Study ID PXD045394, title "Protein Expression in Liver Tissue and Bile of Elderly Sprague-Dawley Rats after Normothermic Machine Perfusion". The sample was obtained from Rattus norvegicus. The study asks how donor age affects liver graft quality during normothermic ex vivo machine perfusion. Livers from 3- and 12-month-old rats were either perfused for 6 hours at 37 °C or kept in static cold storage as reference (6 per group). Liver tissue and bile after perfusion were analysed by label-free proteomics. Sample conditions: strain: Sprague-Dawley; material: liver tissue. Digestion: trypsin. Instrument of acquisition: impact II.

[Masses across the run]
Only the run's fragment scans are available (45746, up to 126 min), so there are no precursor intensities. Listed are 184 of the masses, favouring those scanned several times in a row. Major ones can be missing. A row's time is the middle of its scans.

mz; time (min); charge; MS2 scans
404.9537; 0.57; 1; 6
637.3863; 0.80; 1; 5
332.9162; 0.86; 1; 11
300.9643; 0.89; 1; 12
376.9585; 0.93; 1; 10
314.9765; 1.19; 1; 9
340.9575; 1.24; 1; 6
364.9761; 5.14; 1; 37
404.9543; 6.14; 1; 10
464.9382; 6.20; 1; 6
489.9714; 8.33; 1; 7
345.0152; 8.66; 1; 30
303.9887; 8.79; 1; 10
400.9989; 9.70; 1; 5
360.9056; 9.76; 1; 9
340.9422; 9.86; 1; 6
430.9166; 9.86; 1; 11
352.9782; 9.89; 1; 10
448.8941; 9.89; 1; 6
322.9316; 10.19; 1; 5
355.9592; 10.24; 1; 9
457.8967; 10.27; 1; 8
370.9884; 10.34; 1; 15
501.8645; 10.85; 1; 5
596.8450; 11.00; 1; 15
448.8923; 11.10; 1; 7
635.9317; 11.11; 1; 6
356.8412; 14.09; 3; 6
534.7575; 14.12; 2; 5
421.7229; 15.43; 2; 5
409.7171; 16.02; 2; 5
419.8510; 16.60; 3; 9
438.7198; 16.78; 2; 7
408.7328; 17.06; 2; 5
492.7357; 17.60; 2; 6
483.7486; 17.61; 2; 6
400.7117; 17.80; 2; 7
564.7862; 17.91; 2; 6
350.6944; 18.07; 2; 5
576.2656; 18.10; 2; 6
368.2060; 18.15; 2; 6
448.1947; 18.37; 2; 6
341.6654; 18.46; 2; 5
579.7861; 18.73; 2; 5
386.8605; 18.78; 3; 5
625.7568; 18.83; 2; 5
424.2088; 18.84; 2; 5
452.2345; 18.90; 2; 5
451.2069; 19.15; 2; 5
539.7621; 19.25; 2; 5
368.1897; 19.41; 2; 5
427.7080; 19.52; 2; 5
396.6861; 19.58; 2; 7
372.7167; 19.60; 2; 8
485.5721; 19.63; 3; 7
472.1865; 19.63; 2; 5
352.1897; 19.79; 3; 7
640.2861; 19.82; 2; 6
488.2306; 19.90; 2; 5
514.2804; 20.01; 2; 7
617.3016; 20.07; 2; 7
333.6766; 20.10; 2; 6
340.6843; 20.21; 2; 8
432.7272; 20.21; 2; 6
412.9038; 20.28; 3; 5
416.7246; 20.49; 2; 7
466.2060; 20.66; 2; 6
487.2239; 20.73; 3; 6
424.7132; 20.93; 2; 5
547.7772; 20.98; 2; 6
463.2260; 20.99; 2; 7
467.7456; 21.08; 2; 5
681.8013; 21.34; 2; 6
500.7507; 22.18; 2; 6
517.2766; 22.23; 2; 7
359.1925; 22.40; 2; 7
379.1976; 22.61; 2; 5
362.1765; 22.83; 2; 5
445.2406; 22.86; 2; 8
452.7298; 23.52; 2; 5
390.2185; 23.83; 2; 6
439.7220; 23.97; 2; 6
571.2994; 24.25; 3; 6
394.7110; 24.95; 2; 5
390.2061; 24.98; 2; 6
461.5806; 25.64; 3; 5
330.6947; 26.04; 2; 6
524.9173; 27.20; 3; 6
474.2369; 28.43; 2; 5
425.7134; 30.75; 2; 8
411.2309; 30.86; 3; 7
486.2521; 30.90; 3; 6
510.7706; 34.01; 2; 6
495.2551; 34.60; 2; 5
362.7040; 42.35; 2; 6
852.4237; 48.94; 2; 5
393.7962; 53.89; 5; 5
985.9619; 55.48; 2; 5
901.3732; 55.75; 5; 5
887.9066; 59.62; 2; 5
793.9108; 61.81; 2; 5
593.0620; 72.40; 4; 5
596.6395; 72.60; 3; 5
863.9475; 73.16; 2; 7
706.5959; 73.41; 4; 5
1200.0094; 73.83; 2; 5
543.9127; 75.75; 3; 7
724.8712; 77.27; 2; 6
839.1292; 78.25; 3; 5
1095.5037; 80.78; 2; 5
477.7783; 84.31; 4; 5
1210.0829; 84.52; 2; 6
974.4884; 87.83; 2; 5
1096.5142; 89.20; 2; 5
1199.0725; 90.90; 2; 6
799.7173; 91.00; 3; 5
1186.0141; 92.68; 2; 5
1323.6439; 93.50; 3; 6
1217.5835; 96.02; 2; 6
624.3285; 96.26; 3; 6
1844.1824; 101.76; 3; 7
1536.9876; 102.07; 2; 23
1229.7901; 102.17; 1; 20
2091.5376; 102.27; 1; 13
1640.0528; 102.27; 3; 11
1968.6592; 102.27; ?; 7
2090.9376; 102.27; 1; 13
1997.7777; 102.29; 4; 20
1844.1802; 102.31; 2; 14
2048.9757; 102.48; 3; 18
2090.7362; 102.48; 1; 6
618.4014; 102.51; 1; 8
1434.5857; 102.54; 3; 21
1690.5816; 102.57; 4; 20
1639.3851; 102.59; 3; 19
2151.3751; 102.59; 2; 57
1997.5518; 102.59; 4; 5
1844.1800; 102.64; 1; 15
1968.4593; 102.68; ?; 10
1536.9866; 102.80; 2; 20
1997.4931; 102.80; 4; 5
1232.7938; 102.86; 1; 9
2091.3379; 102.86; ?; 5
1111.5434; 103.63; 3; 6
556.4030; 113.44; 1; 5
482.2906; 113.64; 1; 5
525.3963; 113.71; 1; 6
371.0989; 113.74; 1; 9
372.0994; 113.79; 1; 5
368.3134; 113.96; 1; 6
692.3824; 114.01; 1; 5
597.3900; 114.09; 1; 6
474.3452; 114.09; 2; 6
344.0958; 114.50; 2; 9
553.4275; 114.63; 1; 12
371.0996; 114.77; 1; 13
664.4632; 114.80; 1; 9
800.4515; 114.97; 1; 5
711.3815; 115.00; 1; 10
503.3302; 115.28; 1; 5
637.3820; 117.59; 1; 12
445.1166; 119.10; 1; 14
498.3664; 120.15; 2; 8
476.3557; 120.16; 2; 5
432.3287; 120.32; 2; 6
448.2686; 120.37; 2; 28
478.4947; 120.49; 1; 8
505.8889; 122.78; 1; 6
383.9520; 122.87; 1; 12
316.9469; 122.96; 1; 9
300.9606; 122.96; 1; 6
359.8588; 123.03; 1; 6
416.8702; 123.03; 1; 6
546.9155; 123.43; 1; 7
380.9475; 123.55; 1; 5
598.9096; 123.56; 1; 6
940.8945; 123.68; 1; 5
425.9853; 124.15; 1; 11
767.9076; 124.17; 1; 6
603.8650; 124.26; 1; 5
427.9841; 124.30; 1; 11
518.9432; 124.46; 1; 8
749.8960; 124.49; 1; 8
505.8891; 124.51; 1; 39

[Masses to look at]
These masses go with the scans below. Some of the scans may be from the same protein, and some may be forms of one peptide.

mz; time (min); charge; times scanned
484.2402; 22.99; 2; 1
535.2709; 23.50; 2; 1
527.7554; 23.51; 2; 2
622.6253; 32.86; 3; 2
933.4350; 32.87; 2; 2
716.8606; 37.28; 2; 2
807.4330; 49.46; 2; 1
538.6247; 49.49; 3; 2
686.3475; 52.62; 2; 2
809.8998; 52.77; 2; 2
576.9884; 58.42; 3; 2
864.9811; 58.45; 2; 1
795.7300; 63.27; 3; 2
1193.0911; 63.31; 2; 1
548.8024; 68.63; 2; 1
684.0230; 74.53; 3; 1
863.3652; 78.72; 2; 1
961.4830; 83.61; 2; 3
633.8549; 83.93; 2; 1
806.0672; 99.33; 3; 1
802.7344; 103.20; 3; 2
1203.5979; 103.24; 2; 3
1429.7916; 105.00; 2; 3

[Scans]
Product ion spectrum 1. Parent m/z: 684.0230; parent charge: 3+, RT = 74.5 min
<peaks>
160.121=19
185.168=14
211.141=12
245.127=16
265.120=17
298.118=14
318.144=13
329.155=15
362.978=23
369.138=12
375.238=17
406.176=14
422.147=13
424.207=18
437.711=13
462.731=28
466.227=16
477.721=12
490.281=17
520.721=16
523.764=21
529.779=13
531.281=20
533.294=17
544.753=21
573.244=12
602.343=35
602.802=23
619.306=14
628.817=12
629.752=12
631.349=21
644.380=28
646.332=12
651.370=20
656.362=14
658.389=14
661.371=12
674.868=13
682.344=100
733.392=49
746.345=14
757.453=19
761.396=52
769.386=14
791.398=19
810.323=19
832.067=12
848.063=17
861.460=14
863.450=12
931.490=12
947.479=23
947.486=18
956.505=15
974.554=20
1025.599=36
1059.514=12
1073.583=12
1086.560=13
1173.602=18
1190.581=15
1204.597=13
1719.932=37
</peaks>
Fragment matches: 733.39 is y7+ | 375.24 is b3+ +KFV | 761.40 is b8+ | 1204.60 is b12+ | 602.80 is b12++ | 1086.56 is y10-NH3+ | 1059.51 is b11-NH3+
Matches:
#1 KFVGGSGQVSEQIMGLLGDK, 90%
Source protein: Amine oxidase [flavin-containing] A (Maoa, P21396)

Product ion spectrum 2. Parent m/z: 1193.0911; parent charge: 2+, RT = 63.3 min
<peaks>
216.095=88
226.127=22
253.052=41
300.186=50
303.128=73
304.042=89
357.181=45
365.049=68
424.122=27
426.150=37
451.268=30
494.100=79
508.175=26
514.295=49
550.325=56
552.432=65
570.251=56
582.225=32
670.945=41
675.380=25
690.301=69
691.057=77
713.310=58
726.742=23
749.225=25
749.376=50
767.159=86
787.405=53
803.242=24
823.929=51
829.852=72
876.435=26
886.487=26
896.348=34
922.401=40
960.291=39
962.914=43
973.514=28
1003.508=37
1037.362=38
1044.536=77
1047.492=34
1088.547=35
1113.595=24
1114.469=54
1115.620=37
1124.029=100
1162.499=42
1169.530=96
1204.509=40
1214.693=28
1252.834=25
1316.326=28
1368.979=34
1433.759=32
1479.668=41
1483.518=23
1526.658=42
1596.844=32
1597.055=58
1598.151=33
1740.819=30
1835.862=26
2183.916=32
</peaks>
Fragment matches: 922.40 is y8+ | 1835.86 is y17+ | 300.19 is b3+ +VVT | 550.33 is b5+ +IH
Matches:
#1 VVTIHPGGFQTNIVGSQDSWDK, 60%
#2 other, 40%
Source protein: Estradiol 17-beta-dehydrogenase 2 (Hsd17b2, Q62730), if the peptide is right

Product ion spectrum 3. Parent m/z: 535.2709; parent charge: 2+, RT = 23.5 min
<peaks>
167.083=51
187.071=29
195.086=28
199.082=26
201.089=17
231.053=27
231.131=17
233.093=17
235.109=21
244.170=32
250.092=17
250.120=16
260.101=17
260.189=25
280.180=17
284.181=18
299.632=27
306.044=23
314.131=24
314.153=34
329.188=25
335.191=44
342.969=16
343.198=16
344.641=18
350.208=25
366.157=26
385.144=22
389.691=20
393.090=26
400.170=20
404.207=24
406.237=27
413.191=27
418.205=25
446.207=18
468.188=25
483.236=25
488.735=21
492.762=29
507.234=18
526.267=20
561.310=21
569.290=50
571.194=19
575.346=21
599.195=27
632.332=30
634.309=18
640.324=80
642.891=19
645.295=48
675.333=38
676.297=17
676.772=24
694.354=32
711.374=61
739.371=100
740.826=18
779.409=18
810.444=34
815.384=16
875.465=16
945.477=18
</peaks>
Fragment matches: 335.19 is y3+ +STK | 406.24 is y4+ +A | 569.29 is y5+ +Y | 640.32 is y6+ +A | 711.37 is y7+ +A | 810.44 is y8+ +V | 260.10 is b2+ +QM | 231.13 is y2-NH3+ | 694.35 is y7-NH3+ | 413.19 is b4-NH3+ | 483.24 is b5-H2O+ | 526.27 is precursor-H2O++
Matches:
#1 QMVAAYASTK, 99%
Source protein: Estradiol 17-beta-dehydrogenase 2 (Hsd17b2, Q62730)

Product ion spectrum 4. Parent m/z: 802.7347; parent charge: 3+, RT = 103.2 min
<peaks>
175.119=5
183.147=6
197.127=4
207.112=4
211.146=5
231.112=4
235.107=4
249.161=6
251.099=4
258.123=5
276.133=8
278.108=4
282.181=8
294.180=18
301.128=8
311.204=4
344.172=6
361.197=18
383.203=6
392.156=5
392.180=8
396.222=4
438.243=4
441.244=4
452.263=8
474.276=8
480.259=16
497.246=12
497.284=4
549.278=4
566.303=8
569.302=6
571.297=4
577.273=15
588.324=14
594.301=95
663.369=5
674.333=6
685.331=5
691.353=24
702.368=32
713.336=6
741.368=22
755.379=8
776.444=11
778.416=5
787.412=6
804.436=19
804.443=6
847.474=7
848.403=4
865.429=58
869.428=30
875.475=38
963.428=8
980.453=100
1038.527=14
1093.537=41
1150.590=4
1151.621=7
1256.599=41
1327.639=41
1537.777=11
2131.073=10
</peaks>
Fragment matches: 175.12 is y1+ +R | 361.20 is y2+ +W | 474.28 is y3+ +L | 588.32 is y4+ +N | 702.37 is y5+ +N | 865.43 is y6+ +Y | 980.45 is y7+ +D | 1093.54 is y8+ +L | 1256.60 is y9+ +Y | 1327.64 is y10+ +A | 1537.78 is y12+ +PL | 2131.07 is y17+ | 276.13 is b3+ +GAF | 569.30 is b6+ +PPV | 755.38 is b7+ +W | 869.43 is b8+ +N | 1150.59 is b11+ +PLA | 344.17 is y2-NH3+ | 571.30 is y4-NH3+ | 685.33 is y5-NH3+ | 848.40 is y6-NH3+ | 963.43 is y7-NH3+ | 258.12 is b3-H2O+ | 197.13 is PV internal | 207.11 is AY-CO internal | 235.11 is AY internal | 282.18 is PLA internal | 294.18 is PPV internal | 301.13 is WN internal | 392.16 is YNN internal | 392.18 is YLD internal | 396.22 is NPLA internal | 480.26 is PPVW internal | 497.25 is PVWN internal | 594.30 is PPVWN internal | 691.35 is PPVWNP internal
Matches:
#1 GAFPPVWNPLAYLDYNNLWR, 99%
Source protein: Amine oxidase [flavin-containing] A (Maoa, P21396)

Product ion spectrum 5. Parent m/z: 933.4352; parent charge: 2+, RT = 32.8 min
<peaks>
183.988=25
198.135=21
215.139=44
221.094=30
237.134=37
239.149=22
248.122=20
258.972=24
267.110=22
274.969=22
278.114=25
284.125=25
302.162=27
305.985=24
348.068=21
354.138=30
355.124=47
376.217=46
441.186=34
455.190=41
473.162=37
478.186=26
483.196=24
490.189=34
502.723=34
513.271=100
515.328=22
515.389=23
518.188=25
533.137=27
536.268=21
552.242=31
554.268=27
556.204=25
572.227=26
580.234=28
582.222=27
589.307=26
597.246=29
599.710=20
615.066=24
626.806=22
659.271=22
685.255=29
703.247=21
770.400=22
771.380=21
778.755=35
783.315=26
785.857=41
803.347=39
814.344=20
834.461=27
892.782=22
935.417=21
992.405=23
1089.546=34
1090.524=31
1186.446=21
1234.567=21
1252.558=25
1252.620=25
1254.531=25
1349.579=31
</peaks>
Fragment matches: 376.22 is y3+ +TQK | 513.27 is y4+ +H | 1089.55 is y9+ | 1252.62 is y10+ +Y | 626.81 is y10++ | 1254.53 is b10+ | 536.27 is y9-H2O++ | 1234.57 is y10-H2O+ | 597.25 is b5-NH3+ | 215.14 is a2+
Matches:
#1 EIQENYGQEYVHTQK, 90%
Source protein: Estradiol 17-beta-dehydrogenase 2 (Hsd17b2, Q62730)

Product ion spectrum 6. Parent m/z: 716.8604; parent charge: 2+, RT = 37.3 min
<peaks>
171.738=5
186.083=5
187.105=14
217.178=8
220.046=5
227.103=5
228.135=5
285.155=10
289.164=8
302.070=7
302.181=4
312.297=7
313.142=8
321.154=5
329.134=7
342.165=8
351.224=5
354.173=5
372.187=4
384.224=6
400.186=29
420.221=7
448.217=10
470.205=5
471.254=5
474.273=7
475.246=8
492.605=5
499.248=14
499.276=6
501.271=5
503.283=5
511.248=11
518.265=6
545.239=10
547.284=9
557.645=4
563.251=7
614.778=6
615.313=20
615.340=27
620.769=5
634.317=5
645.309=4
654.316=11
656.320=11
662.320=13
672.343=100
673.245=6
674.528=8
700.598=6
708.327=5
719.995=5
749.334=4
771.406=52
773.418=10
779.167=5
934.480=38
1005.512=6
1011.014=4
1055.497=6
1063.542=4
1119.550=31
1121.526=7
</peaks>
Fragment matches: 289.16 is y2+ +NR | 518.27 is y4+ +TQ | 615.31 is y5+ +P | 672.34 is y6+ +G | 771.41 is y7+ +V | 934.48 is y8+ +Y | 1005.51 is y9+ +A | 1119.55 is y11+ +GG | 499.25 is b6+ | 662.32 is b7+ +Y | 400.19 is y3-NH3+ | 187.11 is a2+ | 471.25 is a6+ | 634.32 is a7+ | 285.16 is VGGA internal
Matches:
#1 VDVGGAYVGPTQNR, 99%
Source protein: Amine oxidase [flavin-containing] A (Maoa, P21396)

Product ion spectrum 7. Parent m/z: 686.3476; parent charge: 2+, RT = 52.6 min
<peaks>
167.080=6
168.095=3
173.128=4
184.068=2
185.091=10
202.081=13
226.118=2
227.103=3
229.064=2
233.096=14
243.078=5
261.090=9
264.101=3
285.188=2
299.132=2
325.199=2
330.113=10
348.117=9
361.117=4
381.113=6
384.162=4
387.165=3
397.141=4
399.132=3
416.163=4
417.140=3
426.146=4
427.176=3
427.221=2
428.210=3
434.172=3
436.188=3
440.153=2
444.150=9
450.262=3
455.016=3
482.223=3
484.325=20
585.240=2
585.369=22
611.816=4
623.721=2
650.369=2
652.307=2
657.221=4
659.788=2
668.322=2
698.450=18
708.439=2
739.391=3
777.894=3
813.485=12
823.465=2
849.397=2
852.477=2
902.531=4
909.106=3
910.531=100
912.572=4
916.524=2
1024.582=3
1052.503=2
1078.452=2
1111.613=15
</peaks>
Fragment matches: 484.33 is y4+ | 585.37 is y5+ +T | 698.45 is y6+ +I | 813.49 is y7+ +D | 910.53 is y8+ +P | 1024.58 is y9+ +N | 1111.61 is y10+ +S | 261.09 is b2+ +EM | 348.12 is b3+ +S | 243.08 is b2-H2O+ | 330.11 is b3-H2O+ | 444.15 is b4-H2O+ | 657.22 is b6-NH3+ | 233.10 is a2+ | 202.08 is SN internal | 299.13 is SNP internal | 427.22 is PDIT internal
Matches:
#1 EMSNPDITPVLR, 99%
Source protein: Estradiol 17-beta-dehydrogenase 2 (Hsd17b2, Q62730)

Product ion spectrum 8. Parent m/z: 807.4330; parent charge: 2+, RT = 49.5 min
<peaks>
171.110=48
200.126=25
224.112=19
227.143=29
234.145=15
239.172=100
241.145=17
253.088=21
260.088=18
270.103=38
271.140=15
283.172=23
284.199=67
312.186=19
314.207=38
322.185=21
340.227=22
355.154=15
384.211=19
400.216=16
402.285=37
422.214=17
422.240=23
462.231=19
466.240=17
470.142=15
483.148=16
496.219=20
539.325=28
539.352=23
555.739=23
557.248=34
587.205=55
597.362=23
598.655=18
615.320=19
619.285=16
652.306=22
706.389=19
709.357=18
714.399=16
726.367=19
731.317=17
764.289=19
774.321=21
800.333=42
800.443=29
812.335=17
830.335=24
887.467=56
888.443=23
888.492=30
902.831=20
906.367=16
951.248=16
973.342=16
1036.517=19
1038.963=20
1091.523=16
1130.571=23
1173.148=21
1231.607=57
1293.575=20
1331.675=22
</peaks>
Fragment matches: 539.33 is y5+ | 800.44 is y8+ +GFG | 887.47 is y9+ +S | 1130.57 is y12+ +GAD | 1231.61 is y13+ +T | 171.11 is b2+ +AV | 284.20 is b3+ +L | 314.21 is y3-NH3+ | 260.09 is DSG internal | 322.19 is HAL internal
Matches:
#1 AVLVTGADSGFGHALAK, 90%
Source protein: Estradiol 17-beta-dehydrogenase 2 (Hsd17b2, Q62730)

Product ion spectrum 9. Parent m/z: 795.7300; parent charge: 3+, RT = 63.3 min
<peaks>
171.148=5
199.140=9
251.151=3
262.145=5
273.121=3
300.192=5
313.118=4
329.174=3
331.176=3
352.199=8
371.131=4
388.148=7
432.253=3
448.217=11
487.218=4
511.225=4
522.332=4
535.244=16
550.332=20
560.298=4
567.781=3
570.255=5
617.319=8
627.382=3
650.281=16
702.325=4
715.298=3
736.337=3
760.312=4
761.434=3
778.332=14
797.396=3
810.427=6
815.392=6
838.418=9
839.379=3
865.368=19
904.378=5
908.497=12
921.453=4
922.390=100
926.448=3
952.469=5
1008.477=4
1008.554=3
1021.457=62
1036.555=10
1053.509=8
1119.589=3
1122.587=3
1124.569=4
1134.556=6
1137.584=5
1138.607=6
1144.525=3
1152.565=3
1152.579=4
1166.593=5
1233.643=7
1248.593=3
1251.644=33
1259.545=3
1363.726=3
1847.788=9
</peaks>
Fragment matches: 262.15 is y2+ +DK | 448.22 is y3+ +W | 535.24 is y4+ +S | 650.28 is y5+ +D | 778.33 is y6+ +Q | 865.37 is y7+ +S | 922.39 is y8+ +G | 1021.46 is y9+ +V | 511.23 is y9++ | 1134.56 is y10+ +I | 567.78 is y10++ | 1248.59 is y11+ +N | 199.14 is b2+ +VV | 300.19 is b3+ +T | 550.33 is b5+ +IH | 761.43 is b8+ +PGG | 908.50 is b9+ +F | 1036.56 is b10+ +Q | 1137.58 is b11+ +T | 1251.64 is b12+ +N | 760.31 is y6-H2O+ | 904.38 is y8-H2O+ | 1119.59 is b11-H2O+ | 560.30 is b11-H2O++ | 1233.64 is b12-H2O+ | 617.32 is b12-H2O++ | 1053.51 is b20-H2O++ | 171.15 is a2+ | 1008.55 is a10+ | 251.15 is IH internal | 273.12 is GSQ internal | 352.20 is TIH internal | 388.15 is GSQD internal
Matches:
#1 VVTIHPGGFQTNIVGSQDSWDK, 99%
Source protein: Estradiol 17-beta-dehydrogenase 2 (Hsd17b2, Q62730)

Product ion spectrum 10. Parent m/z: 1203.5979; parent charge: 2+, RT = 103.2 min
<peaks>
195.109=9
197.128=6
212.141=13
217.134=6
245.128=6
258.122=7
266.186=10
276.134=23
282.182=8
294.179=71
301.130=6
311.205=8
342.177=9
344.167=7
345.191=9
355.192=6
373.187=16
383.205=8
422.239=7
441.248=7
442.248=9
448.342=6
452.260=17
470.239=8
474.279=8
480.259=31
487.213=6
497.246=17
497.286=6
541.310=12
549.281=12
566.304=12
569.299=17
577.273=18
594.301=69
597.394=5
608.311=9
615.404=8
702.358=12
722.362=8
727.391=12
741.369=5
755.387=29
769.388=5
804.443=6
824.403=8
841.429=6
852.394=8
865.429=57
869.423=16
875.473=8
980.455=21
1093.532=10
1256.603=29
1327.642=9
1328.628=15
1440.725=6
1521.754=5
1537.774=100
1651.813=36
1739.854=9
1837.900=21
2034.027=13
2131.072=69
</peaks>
The same neutral mass as scan 4, at another charge and at about the same time. The peaks in common include that scan's y5+, y6+, y7+, y8+, y9+, y10+, y12+ and y17+.
Fragment matches: 474.28 is y3+ +LWR | 702.36 is y5+ +NN | 865.43 is y6+ +Y | 980.46 is y7+ +D | 1093.53 is y8+ +L | 1256.60 is y9+ +Y | 1327.64 is y10+ +A | 1440.73 is y11+ +L | 1537.77 is y12+ +P | 769.39 is y12++ | 1651.81 is y13+ +N | 1837.90 is y14+ +W | 2034.03 is y16+ +PV | 2131.07 is y17+ +P | 276.13 is b3+ +GAF | 373.19 is b4+ +P | 470.24 is b5+ +P | 569.30 is b6+ +V | 755.39 is b7+ +W | 869.42 is b8+ +N | 344.17 is y2-NH3+ | 258.12 is b3-H2O+ | 852.39 is b8-NH3+ | 345.19 is a4+ | 541.31 is a6+ | 727.39 is a7+ | 841.43 is a8+ | 197.13 is PV internal | 217.13 is FP-CO internal | 245.13 is FP internal | 282.18 is PLA internal | 294.18 is PPV internal | 301.13 is WN internal | 342.18 is NNL internal | 383.21 is PVW internal | 441.25 is FPPV internal | 480.26 is PPVW internal | 497.25 is PVWN internal | 594.30 is PPVWN internal
Matches:
#1 GAFPPVWNPLAYLDYNNLWR, 99%
Source protein: Amine oxidase [flavin-containing] A (Maoa, P21396)

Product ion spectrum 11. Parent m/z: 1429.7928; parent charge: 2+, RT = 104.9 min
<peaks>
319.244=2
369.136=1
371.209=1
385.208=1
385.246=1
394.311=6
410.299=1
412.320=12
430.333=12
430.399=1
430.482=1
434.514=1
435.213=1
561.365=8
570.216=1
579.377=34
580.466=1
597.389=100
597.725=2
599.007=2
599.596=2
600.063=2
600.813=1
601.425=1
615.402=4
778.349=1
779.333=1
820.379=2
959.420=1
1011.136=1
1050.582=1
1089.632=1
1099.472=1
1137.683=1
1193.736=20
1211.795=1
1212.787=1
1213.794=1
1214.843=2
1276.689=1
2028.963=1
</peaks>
Fragment matches: no ion series assigned
Matches: no reliable match

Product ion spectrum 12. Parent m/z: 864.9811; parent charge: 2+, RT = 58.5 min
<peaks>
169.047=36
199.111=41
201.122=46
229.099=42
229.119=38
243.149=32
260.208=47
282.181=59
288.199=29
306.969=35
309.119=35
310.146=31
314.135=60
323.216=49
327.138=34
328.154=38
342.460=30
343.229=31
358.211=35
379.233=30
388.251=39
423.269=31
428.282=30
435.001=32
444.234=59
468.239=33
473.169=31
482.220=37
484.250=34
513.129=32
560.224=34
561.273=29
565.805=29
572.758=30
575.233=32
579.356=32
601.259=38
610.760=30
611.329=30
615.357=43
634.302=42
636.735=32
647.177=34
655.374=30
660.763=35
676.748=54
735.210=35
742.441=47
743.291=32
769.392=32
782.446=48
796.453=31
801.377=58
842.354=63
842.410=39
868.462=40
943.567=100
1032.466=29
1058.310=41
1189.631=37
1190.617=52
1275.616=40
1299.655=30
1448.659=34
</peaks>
Fragment matches: 388.25 is y3+ +QIK | 742.44 is y6+ +KPE | 201.12 is b2+ +LS | 1299.66 is y11-NH3+ | 282.18 is b3-H2O+ | 769.39 is b7-H2O+ | 868.46 is b8-H2O+
Matches:
#1 LSVLQMDVTKPEQIK, 60%
#2 other, 40%
Source protein: Estradiol 17-beta-dehydrogenase 2 (Hsd17b2, Q62730), if the peptide is right

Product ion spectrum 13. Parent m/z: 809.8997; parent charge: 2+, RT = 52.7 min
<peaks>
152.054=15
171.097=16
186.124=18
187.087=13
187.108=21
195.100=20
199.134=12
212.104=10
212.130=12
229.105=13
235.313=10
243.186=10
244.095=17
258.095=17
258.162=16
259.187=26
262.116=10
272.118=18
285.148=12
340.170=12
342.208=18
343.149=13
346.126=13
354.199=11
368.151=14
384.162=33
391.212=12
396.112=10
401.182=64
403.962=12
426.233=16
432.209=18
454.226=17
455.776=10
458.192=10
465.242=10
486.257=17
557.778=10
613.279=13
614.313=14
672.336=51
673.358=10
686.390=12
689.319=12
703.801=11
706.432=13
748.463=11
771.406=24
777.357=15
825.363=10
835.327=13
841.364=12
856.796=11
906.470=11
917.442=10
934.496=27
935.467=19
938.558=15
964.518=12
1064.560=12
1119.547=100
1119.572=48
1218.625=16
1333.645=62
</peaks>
Against scan 6, this peptide measures about 186.08 Da heavier. Recurring here: that scan's y6+, y7+ and y11+.
Fragment matches: 672.34 is y6+ | 771.41 is y7+ +V | 1119.55 is y11+ | 1218.63 is y12+ +V | 1333.65 is y13+ +D | 401.18 is b3+ +WVD | 917.44 is y8-NH3+ | 258.16 is a2+
Matches:
#1 WVDVGGAYVGPTQNR, 90%
Source protein: Amine oxidase [flavin-containing] A (Maoa, P21396)

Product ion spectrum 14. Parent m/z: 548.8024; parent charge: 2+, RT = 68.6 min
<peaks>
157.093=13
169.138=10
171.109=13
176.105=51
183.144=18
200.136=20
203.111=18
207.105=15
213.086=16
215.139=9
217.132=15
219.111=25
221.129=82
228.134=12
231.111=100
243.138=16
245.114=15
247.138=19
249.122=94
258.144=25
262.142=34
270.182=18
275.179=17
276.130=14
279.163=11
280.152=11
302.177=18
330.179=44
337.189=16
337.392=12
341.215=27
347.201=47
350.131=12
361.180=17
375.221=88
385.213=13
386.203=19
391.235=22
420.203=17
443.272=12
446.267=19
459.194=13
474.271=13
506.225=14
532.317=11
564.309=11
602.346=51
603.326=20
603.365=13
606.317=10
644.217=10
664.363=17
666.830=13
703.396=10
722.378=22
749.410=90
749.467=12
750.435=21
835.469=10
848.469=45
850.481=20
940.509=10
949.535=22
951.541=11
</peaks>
Fragment matches: 262.14 is y2+ +DK | 375.22 is y3+ +L | 602.35 is y6+ +AGV | 749.41 is y7+ +F | 848.47 is y8+ +V | 949.54 is y9+ +T | 249.12 is b2+ +FT | 722.38 is b7+ | 835.47 is b8+ +L | 245.11 is y2-NH3+ | 231.11 is b2-H2O+ | 330.18 is b3-H2O+ | 221.13 is a2+ | 219.11 is FA internal | 228.13 is AGV internal | 276.13 is FAG internal | 341.22 is AGVL internal
Matches:
#1 FTVFAGVLDK, 99%
Source protein: Estradiol 17-beta-dehydrogenase 2 (Hsd17b2, Q62730)

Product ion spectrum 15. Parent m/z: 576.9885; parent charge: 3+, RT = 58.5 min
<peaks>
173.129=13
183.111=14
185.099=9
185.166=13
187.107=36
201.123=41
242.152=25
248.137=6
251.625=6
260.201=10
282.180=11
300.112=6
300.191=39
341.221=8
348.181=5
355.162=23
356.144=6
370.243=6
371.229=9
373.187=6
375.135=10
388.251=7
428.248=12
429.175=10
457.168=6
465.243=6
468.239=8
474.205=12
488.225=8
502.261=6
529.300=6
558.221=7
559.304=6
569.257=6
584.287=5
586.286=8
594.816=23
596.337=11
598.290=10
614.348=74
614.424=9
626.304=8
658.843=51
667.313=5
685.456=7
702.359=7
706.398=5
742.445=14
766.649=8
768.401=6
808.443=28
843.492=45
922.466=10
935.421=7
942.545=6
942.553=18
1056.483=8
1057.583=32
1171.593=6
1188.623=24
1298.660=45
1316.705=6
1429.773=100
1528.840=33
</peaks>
Fragment matches: 260.20 is y2+ +IK | 388.25 is y3+ +Q | 614.35 is y5+ +PE | 742.45 is y6+ +K | 843.49 is y7+ +T | 942.55 is y8+ +V | 1057.58 is y9+ +D | 529.30 is y9++ | 1188.62 is y10+ +M | 594.82 is y10++ | 1316.71 is y11+ +Q | 658.84 is y11++ | 1429.77 is y12+ +L | 1528.84 is y13+ +V | 808.44 is y14++ +S | 201.12 is b2+ +LS | 300.19 is b3+ +V | 370.24 is y3-H2O+ | 371.23 is y3-NH3+ | 596.34 is y5-H2O+ | 1171.59 is y10-NH3+ | 1298.66 is y11-H2O+ | 706.40 is y12-H2O++ | 183.11 is b2-H2O+ | 282.18 is b3-H2O+ | 173.13 is a2+ | 187.11 is SV internal | 242.15 is LQ internal | 341.22 is VLQ internal | 355.16 is PEQ internal | 373.19 is LQM internal | 375.14 is QMD internal | 428.25 is SVLQ internal
Matches:
#1 LSVLQMDVTKPEQIK, 99%
Source protein: Estradiol 17-beta-dehydrogenase 2 (Hsd17b2, Q62730)

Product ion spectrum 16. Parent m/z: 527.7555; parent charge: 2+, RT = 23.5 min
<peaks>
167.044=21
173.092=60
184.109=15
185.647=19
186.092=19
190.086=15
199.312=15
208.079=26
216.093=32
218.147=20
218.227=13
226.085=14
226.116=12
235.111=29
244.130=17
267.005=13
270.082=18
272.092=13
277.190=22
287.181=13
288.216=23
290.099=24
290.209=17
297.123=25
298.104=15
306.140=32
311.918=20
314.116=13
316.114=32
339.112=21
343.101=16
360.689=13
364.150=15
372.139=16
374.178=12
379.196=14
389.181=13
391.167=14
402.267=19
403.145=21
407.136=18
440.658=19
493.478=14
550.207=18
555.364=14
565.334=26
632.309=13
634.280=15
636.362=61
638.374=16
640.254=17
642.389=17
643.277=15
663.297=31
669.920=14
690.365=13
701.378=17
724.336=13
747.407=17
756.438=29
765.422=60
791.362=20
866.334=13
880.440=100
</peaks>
Fragment matches: 218.15 is y2+ +AK | 402.27 is y4+ +AI | 565.33 is y5+ +Y | 636.36 is y6+ +A | 765.42 is y7+ +E | 880.44 is y8+ +D | 290.10 is b3+ +SSD | 747.41 is y7-H2O+ | 272.09 is b3-H2O+ | 298.10 is DEA-H2O internal | 316.11 is DEA internal | 364.15 is EAY internal | 403.15 is SDEA internal
Matches:
#1 SSDEAYAIAK, 99%
Source protein: Succinate--CoA ligase [ADP-forming] subunit beta, mitochondrial (Sucla2, A0A8I6A1U8)

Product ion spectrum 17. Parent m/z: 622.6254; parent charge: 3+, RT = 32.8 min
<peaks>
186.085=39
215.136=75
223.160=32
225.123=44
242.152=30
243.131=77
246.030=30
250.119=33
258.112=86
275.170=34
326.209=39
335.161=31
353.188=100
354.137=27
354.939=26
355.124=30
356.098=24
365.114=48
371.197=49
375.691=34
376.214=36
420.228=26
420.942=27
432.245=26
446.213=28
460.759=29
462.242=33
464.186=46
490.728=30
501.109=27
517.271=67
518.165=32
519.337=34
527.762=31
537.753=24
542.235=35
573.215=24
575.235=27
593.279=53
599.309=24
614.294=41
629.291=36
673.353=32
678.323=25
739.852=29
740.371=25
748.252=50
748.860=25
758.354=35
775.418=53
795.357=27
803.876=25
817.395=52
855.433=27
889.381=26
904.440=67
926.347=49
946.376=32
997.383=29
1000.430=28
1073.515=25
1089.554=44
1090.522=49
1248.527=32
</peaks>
Fragment matches: 275.17 is y2+ +QK | 376.21 is y3+ +T | 775.42 is y6+ +YVH | 904.44 is y7+ +E | 1089.55 is y9+ +GQ | 243.13 is b2+ +EI | 371.20 is b3+ +Q | 803.88 is y13-NH3++ | 225.12 is b2-H2O+ | 353.19 is b3-H2O+ | 215.14 is a2+
Matches:
#1 EIQENYGQEYVHTQK, 99%
Source protein: Estradiol 17-beta-dehydrogenase 2 (Hsd17b2, Q62730)

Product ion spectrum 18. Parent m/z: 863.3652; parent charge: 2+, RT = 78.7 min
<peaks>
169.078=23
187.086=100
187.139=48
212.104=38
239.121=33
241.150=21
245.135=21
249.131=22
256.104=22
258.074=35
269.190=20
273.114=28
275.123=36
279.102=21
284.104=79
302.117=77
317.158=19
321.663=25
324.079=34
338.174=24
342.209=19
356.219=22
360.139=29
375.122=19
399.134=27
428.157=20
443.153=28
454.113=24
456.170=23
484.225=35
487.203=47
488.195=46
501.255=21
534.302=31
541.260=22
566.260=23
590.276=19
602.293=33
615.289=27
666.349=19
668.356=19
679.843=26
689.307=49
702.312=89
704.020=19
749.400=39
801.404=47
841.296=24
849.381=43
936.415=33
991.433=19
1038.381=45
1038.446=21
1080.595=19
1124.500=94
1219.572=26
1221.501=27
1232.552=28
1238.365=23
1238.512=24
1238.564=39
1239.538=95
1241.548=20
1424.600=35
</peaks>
Fragment matches: 501.26 is y3+ +YYR | 615.29 is y4+ +N | 702.31 is y5+ +S | 849.38 is y6+ +F | 936.42 is y7+ +S | 1124.50 is y9+ +ST | 1238.56 is y10+ +N | 1424.60 is y11+ +W | 302.12 is b2+ +DW | 488.20 is b3+ +W | 484.23 is y3-NH3+ | 1221.50 is y10-NH3+ | 284.10 is b2-H2O+
Matches:
#1 DWWNSTSFSNYYR, 99%
Source protein: Sterol O-acyltransferase 2 (Soat2, Q7TQM4)

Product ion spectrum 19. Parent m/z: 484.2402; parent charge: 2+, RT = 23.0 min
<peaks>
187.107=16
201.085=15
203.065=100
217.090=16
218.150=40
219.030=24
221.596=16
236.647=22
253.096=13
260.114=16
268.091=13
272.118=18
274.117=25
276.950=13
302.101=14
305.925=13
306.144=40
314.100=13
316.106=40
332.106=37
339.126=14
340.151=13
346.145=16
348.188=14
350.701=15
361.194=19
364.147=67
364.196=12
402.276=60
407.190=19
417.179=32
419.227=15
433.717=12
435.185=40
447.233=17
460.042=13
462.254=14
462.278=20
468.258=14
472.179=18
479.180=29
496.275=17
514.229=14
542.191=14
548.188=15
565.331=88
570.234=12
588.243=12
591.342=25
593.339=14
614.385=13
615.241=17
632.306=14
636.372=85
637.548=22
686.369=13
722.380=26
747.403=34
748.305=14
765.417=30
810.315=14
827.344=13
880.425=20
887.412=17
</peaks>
Compared with scan 16, the neutral mass is about 87.03 Da lighter. Shared peaks include scan 16's y2+, y4+, y5+, y6+, y7+ and y8+. Shifted by that mass: that scan's b3+ to 203.07 (b2+ here).
Fragment matches: 218.15 is y2+ +AK | 402.28 is y4+ +AI | 565.33 is y5+ +Y | 636.37 is y6+ +A | 765.42 is y7+ +E | 880.43 is y8+ +D | 203.07 is b2+ +SD | 332.11 is b3+ +E | 747.40 is y7-H2O+ | 314.10 is b3-H2O+ | 548.19 is b5-H2O+ | 306.14 is AYA internal | 348.19 is YAI internal | 364.15 is EAY internal | 419.23 is AYAI internal | 435.19 is EAYA internal | 479.18 is DEAY internal
Matches:
#1 SDEAYAIAK, 99%
Source protein: Succinate--CoA ligase [ADP-forming] subunit beta, mitochondrial (Sucla2, A0A8I6A1U8)

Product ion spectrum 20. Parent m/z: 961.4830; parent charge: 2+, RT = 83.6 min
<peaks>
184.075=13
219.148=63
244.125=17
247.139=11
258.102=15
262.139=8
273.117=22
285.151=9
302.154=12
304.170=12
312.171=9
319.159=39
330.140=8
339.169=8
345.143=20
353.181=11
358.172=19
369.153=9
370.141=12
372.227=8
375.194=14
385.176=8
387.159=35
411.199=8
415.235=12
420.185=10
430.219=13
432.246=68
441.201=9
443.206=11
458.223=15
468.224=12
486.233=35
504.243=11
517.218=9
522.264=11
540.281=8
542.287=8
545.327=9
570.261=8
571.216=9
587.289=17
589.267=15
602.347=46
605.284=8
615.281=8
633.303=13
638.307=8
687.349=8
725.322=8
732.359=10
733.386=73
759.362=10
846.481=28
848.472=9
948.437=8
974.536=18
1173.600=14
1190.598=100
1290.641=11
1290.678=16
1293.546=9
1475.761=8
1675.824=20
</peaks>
Compared with scan 1, this peptide measures about 128.10 Da lighter. The peaks in common include that scan's y7+. Moved by the same mass: scan 1's b3+ to 247.14 (b2+ here), b8+ to 633.30 (b7+ here).
Fragment matches: 262.14 is y2+ +DK | 319.16 is y3+ +G | 432.25 is y4+ +L | 545.33 is y5+ +L | 602.35 is y6+ +G | 733.39 is y7+ +M | 846.48 is y8+ +I | 974.54 is y9+ +Q | 1190.60 is y11+ +SE | 1675.82 is y17+ | 247.14 is b2+ +FV | 304.17 is b3+ +G | 633.30 is b7+ | 732.36 is b8+ +V | 948.44 is b10+ +SE | 244.13 is y2-H2O+ | 1173.60 is y11-NH3+ | 587.29 is y11-NH3++ | 615.28 is b7-H2O+ | 219.15 is a2+ | 273.12 is SGQ internal | 302.15 is IMG internal | 330.14 is GSGQ internal | 415.24 is IMGL internal | 458.22 is SEQI internal
Matches:
#1 FVGGSGQVSEQIMGLLGDK, 99%
Source protein: Amine oxidase [flavin-containing] A (Maoa, P21396)

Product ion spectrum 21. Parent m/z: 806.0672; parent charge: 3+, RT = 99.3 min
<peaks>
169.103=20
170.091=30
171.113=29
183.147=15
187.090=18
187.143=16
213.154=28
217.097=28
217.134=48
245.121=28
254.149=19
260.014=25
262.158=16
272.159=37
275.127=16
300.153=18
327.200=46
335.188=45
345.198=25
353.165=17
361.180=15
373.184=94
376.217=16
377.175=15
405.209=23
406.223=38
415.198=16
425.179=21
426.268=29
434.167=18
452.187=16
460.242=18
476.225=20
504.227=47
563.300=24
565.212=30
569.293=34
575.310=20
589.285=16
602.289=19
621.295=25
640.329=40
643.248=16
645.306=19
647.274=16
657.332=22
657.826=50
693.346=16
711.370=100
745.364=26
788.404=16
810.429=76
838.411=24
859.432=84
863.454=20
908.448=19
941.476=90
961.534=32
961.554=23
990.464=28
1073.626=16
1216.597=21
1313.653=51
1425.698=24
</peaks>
Against scan 3, the neutral mass is about 1346.65 Da heavier. Recurring here: scan 3's y3+, y5+, y6+, y7+ and y8+.
Fragment matches: 335.19 is y3+ +STK | 406.22 is y4+ +A | 569.29 is y5+ +Y | 640.33 is y6+ +A | 711.37 is y7+ +A | 810.43 is y8+ +V | 941.48 is y9+ +M | 1216.60 is y11+ +FQ | 1313.65 is y12+ +P | 657.33 is y12++ | 327.20 is b3+ +LVN | 426.27 is b4+ +V | 788.40 is b8+ | 859.43 is b9+ +A | 990.46 is b10+ +M | 693.35 is y7-H2O+ | 373.18 is PFQ internal | 405.21 is VAAY internal | 504.23 is PFQM internal
Matches:
#1 LVNVSSMGAMIPFQMVAAYASTK, 99%
Source protein: Estradiol 17-beta-dehydrogenase 2 (Hsd17b2, Q62730)

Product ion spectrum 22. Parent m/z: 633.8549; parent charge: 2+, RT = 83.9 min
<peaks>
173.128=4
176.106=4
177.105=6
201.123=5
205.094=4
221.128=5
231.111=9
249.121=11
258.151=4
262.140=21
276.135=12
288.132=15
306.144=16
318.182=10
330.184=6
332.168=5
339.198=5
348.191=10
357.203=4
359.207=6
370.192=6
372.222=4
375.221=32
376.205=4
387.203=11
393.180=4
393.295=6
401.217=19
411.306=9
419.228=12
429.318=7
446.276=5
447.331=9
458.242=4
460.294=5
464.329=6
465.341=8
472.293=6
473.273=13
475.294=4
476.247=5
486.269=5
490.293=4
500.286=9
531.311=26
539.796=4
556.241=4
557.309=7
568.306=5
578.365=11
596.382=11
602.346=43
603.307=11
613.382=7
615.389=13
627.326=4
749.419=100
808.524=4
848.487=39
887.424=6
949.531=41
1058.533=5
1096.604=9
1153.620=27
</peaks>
Compared with scan 14, the neutral mass is about 170.11 Da heavier. Shared peaks include that scan's y2+, y3+, y6+, y7+, y8+ and y9+. Shifted by that mass: that scan's b2+ to 419.23 (b4+ here).
Fragment matches: 262.14 is y2+ +DK | 375.22 is y3+ +L | 531.31 is y5+ +GV | 602.35 is y6+ +A | 749.42 is y7+ +F | 848.49 is y8+ +V | 949.53 is y9+ +T | 1096.60 is y10+ +F | 1153.62 is y11+ +G | 318.18 is b3+ +LGF | 419.23 is b4+ +T | 539.80 is y10-H2O++ | 568.31 is y11-H2O++ | 401.22 is b4-H2O+ | 500.29 is b5-H2O+ | 173.13 is TV-CO internal | 201.12 is TV internal | 221.13 is FT-CO internal | 231.11 is FT-H2O internal | 249.12 is FT internal | 276.14 is FAG internal | 288.13 is GFT-H2O internal | 306.14 is GFT internal | 348.19 is FTV internal
Matches:
#1 LGFTVFAGVLDK, 99%
Source protein: Estradiol 17-beta-dehydrogenase 2 (Hsd17b2, Q62730)

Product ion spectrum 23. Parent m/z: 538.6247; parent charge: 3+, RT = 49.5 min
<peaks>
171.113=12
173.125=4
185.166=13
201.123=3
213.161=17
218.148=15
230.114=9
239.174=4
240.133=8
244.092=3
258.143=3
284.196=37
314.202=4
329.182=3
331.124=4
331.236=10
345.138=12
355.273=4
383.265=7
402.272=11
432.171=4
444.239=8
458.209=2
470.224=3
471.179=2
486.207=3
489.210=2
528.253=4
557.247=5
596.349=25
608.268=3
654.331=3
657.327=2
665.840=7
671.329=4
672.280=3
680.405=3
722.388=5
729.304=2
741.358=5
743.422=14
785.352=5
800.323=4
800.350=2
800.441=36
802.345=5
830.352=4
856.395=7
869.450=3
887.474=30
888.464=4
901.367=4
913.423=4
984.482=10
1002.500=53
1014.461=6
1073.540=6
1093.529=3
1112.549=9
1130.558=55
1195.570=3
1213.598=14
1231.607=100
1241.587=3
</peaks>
Same neutral mass as scan 8, at another charge and at about the same time. Recurring here: that scan's b2+, b3+, y8+, y9+, y12+ and y13+.
Fragment matches: 218.15 is y2+ +AK | 331.24 is y3+ +L | 402.27 is y4+ +A | 596.35 is y6+ +GH | 743.42 is y7+ +F | 800.44 is y8+ +G | 887.47 is y9+ +S | 444.24 is y9++ | 1002.50 is y10+ +D | 1073.54 is y11+ +A | 1130.56 is y12+ +G | 1231.61 is y13+ +T | 665.84 is y14++ +V | 722.39 is y15++ +L | 171.11 is b2+ +AV | 284.20 is b3+ +L | 383.27 is b4+ +V | 201.12 is y2-NH3+ | 984.48 is y10-H2O+ | 1112.55 is y12-H2O+ | 1213.60 is y13-H2O+ | 657.33 is y14-NH3++ | 355.27 is a4+ | 185.17 is VL-CO internal | 213.16 is VL internal | 230.11 is TGA internal | 240.13 is VTG-H2O internal | 244.09 is GAD internal | 258.14 is VTG internal | 329.18 is VTGA internal | 331.12 is GADS internal | 345.14 is TGAD internal
Matches:
#1 AVLVTGADSGFGHALAK, 99%
Source protein: Estradiol 17-beta-dehydrogenase 2 (Hsd17b2, Q62730)

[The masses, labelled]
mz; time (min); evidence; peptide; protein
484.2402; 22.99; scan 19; SDEAYAIAK; Sucla2
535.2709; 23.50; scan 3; QMVAAYASTK; Hsd17b2
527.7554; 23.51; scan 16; SSDEAYAIAK; Sucla2
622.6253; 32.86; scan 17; EIQENYGQEYVHTQK; Hsd17b2
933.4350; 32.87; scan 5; EIQENYGQEYVHTQK; Hsd17b2
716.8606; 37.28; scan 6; VDVGGAYVGPTQNR; Maoa
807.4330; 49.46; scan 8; AVLVTGADSGFGHALAK; Hsd17b2
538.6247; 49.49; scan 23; AVLVTGADSGFGHALAK; Hsd17b2
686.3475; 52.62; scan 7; EMSNPDITPVLR; Hsd17b2
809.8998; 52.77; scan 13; WVDVGGAYVGPTQNR; Maoa
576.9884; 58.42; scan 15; LSVLQMDVTKPEQIK; Hsd17b2
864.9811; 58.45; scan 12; LSVLQMDVTKPEQIK (uncertain); Hsd17b2, if the peptide is right
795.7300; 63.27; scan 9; VVTIHPGGFQTNIVGSQDSWDK; Hsd17b2
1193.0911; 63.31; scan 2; VVTIHPGGFQTNIVGSQDSWDK (uncertain); Hsd17b2, if the peptide is right
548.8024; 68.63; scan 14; FTVFAGVLDK; Hsd17b2
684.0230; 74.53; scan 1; KFVGGSGQVSEQIMGLLGDK; Maoa
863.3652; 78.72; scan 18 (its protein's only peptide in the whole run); DWWNSTSFSNYYR; Soat2 (rests on one peptide)
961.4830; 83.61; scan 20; FVGGSGQVSEQIMGLLGDK; Maoa
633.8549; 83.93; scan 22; LGFTVFAGVLDK; Hsd17b2
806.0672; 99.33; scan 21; LVNVSSMGAMIPFQMVAAYASTK; Hsd17b2
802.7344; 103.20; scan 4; GAFPPVWNPLAYLDYNNLWR; Maoa
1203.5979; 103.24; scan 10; GAFPPVWNPLAYLDYNNLWR; Maoa
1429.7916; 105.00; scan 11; unknown; -

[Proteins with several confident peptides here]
- Scans 1, 4, 6, 10, 13 and 20: 5 peptides of Amine oxidase [flavin-containing] A (Maoa, P21396). These scans cover residues 62-76, 110-129 and 218-237 of its 526 residues.
- Scans 3, 5, 7, 8, 9, 14, 15, 17, 21, 22 and 23: 9 peptides of Estradiol 17-beta-dehydrogenase 2 (Hsd17b2, Q62730). These scans cover residues 85-101, 106-117, 133-147, 215-237, 258-279, 291-305 and 313-324 of its 381 residues. Scans 2 and 12 may belong here too.
- Scans 16 and 19: 2 peptides of Succinate--CoA ligase [ADP-forming] subunit beta, mitochondrial (Sucla2, A0A8I6A1U8). These scans cover residues 81-90 of its 451 residues.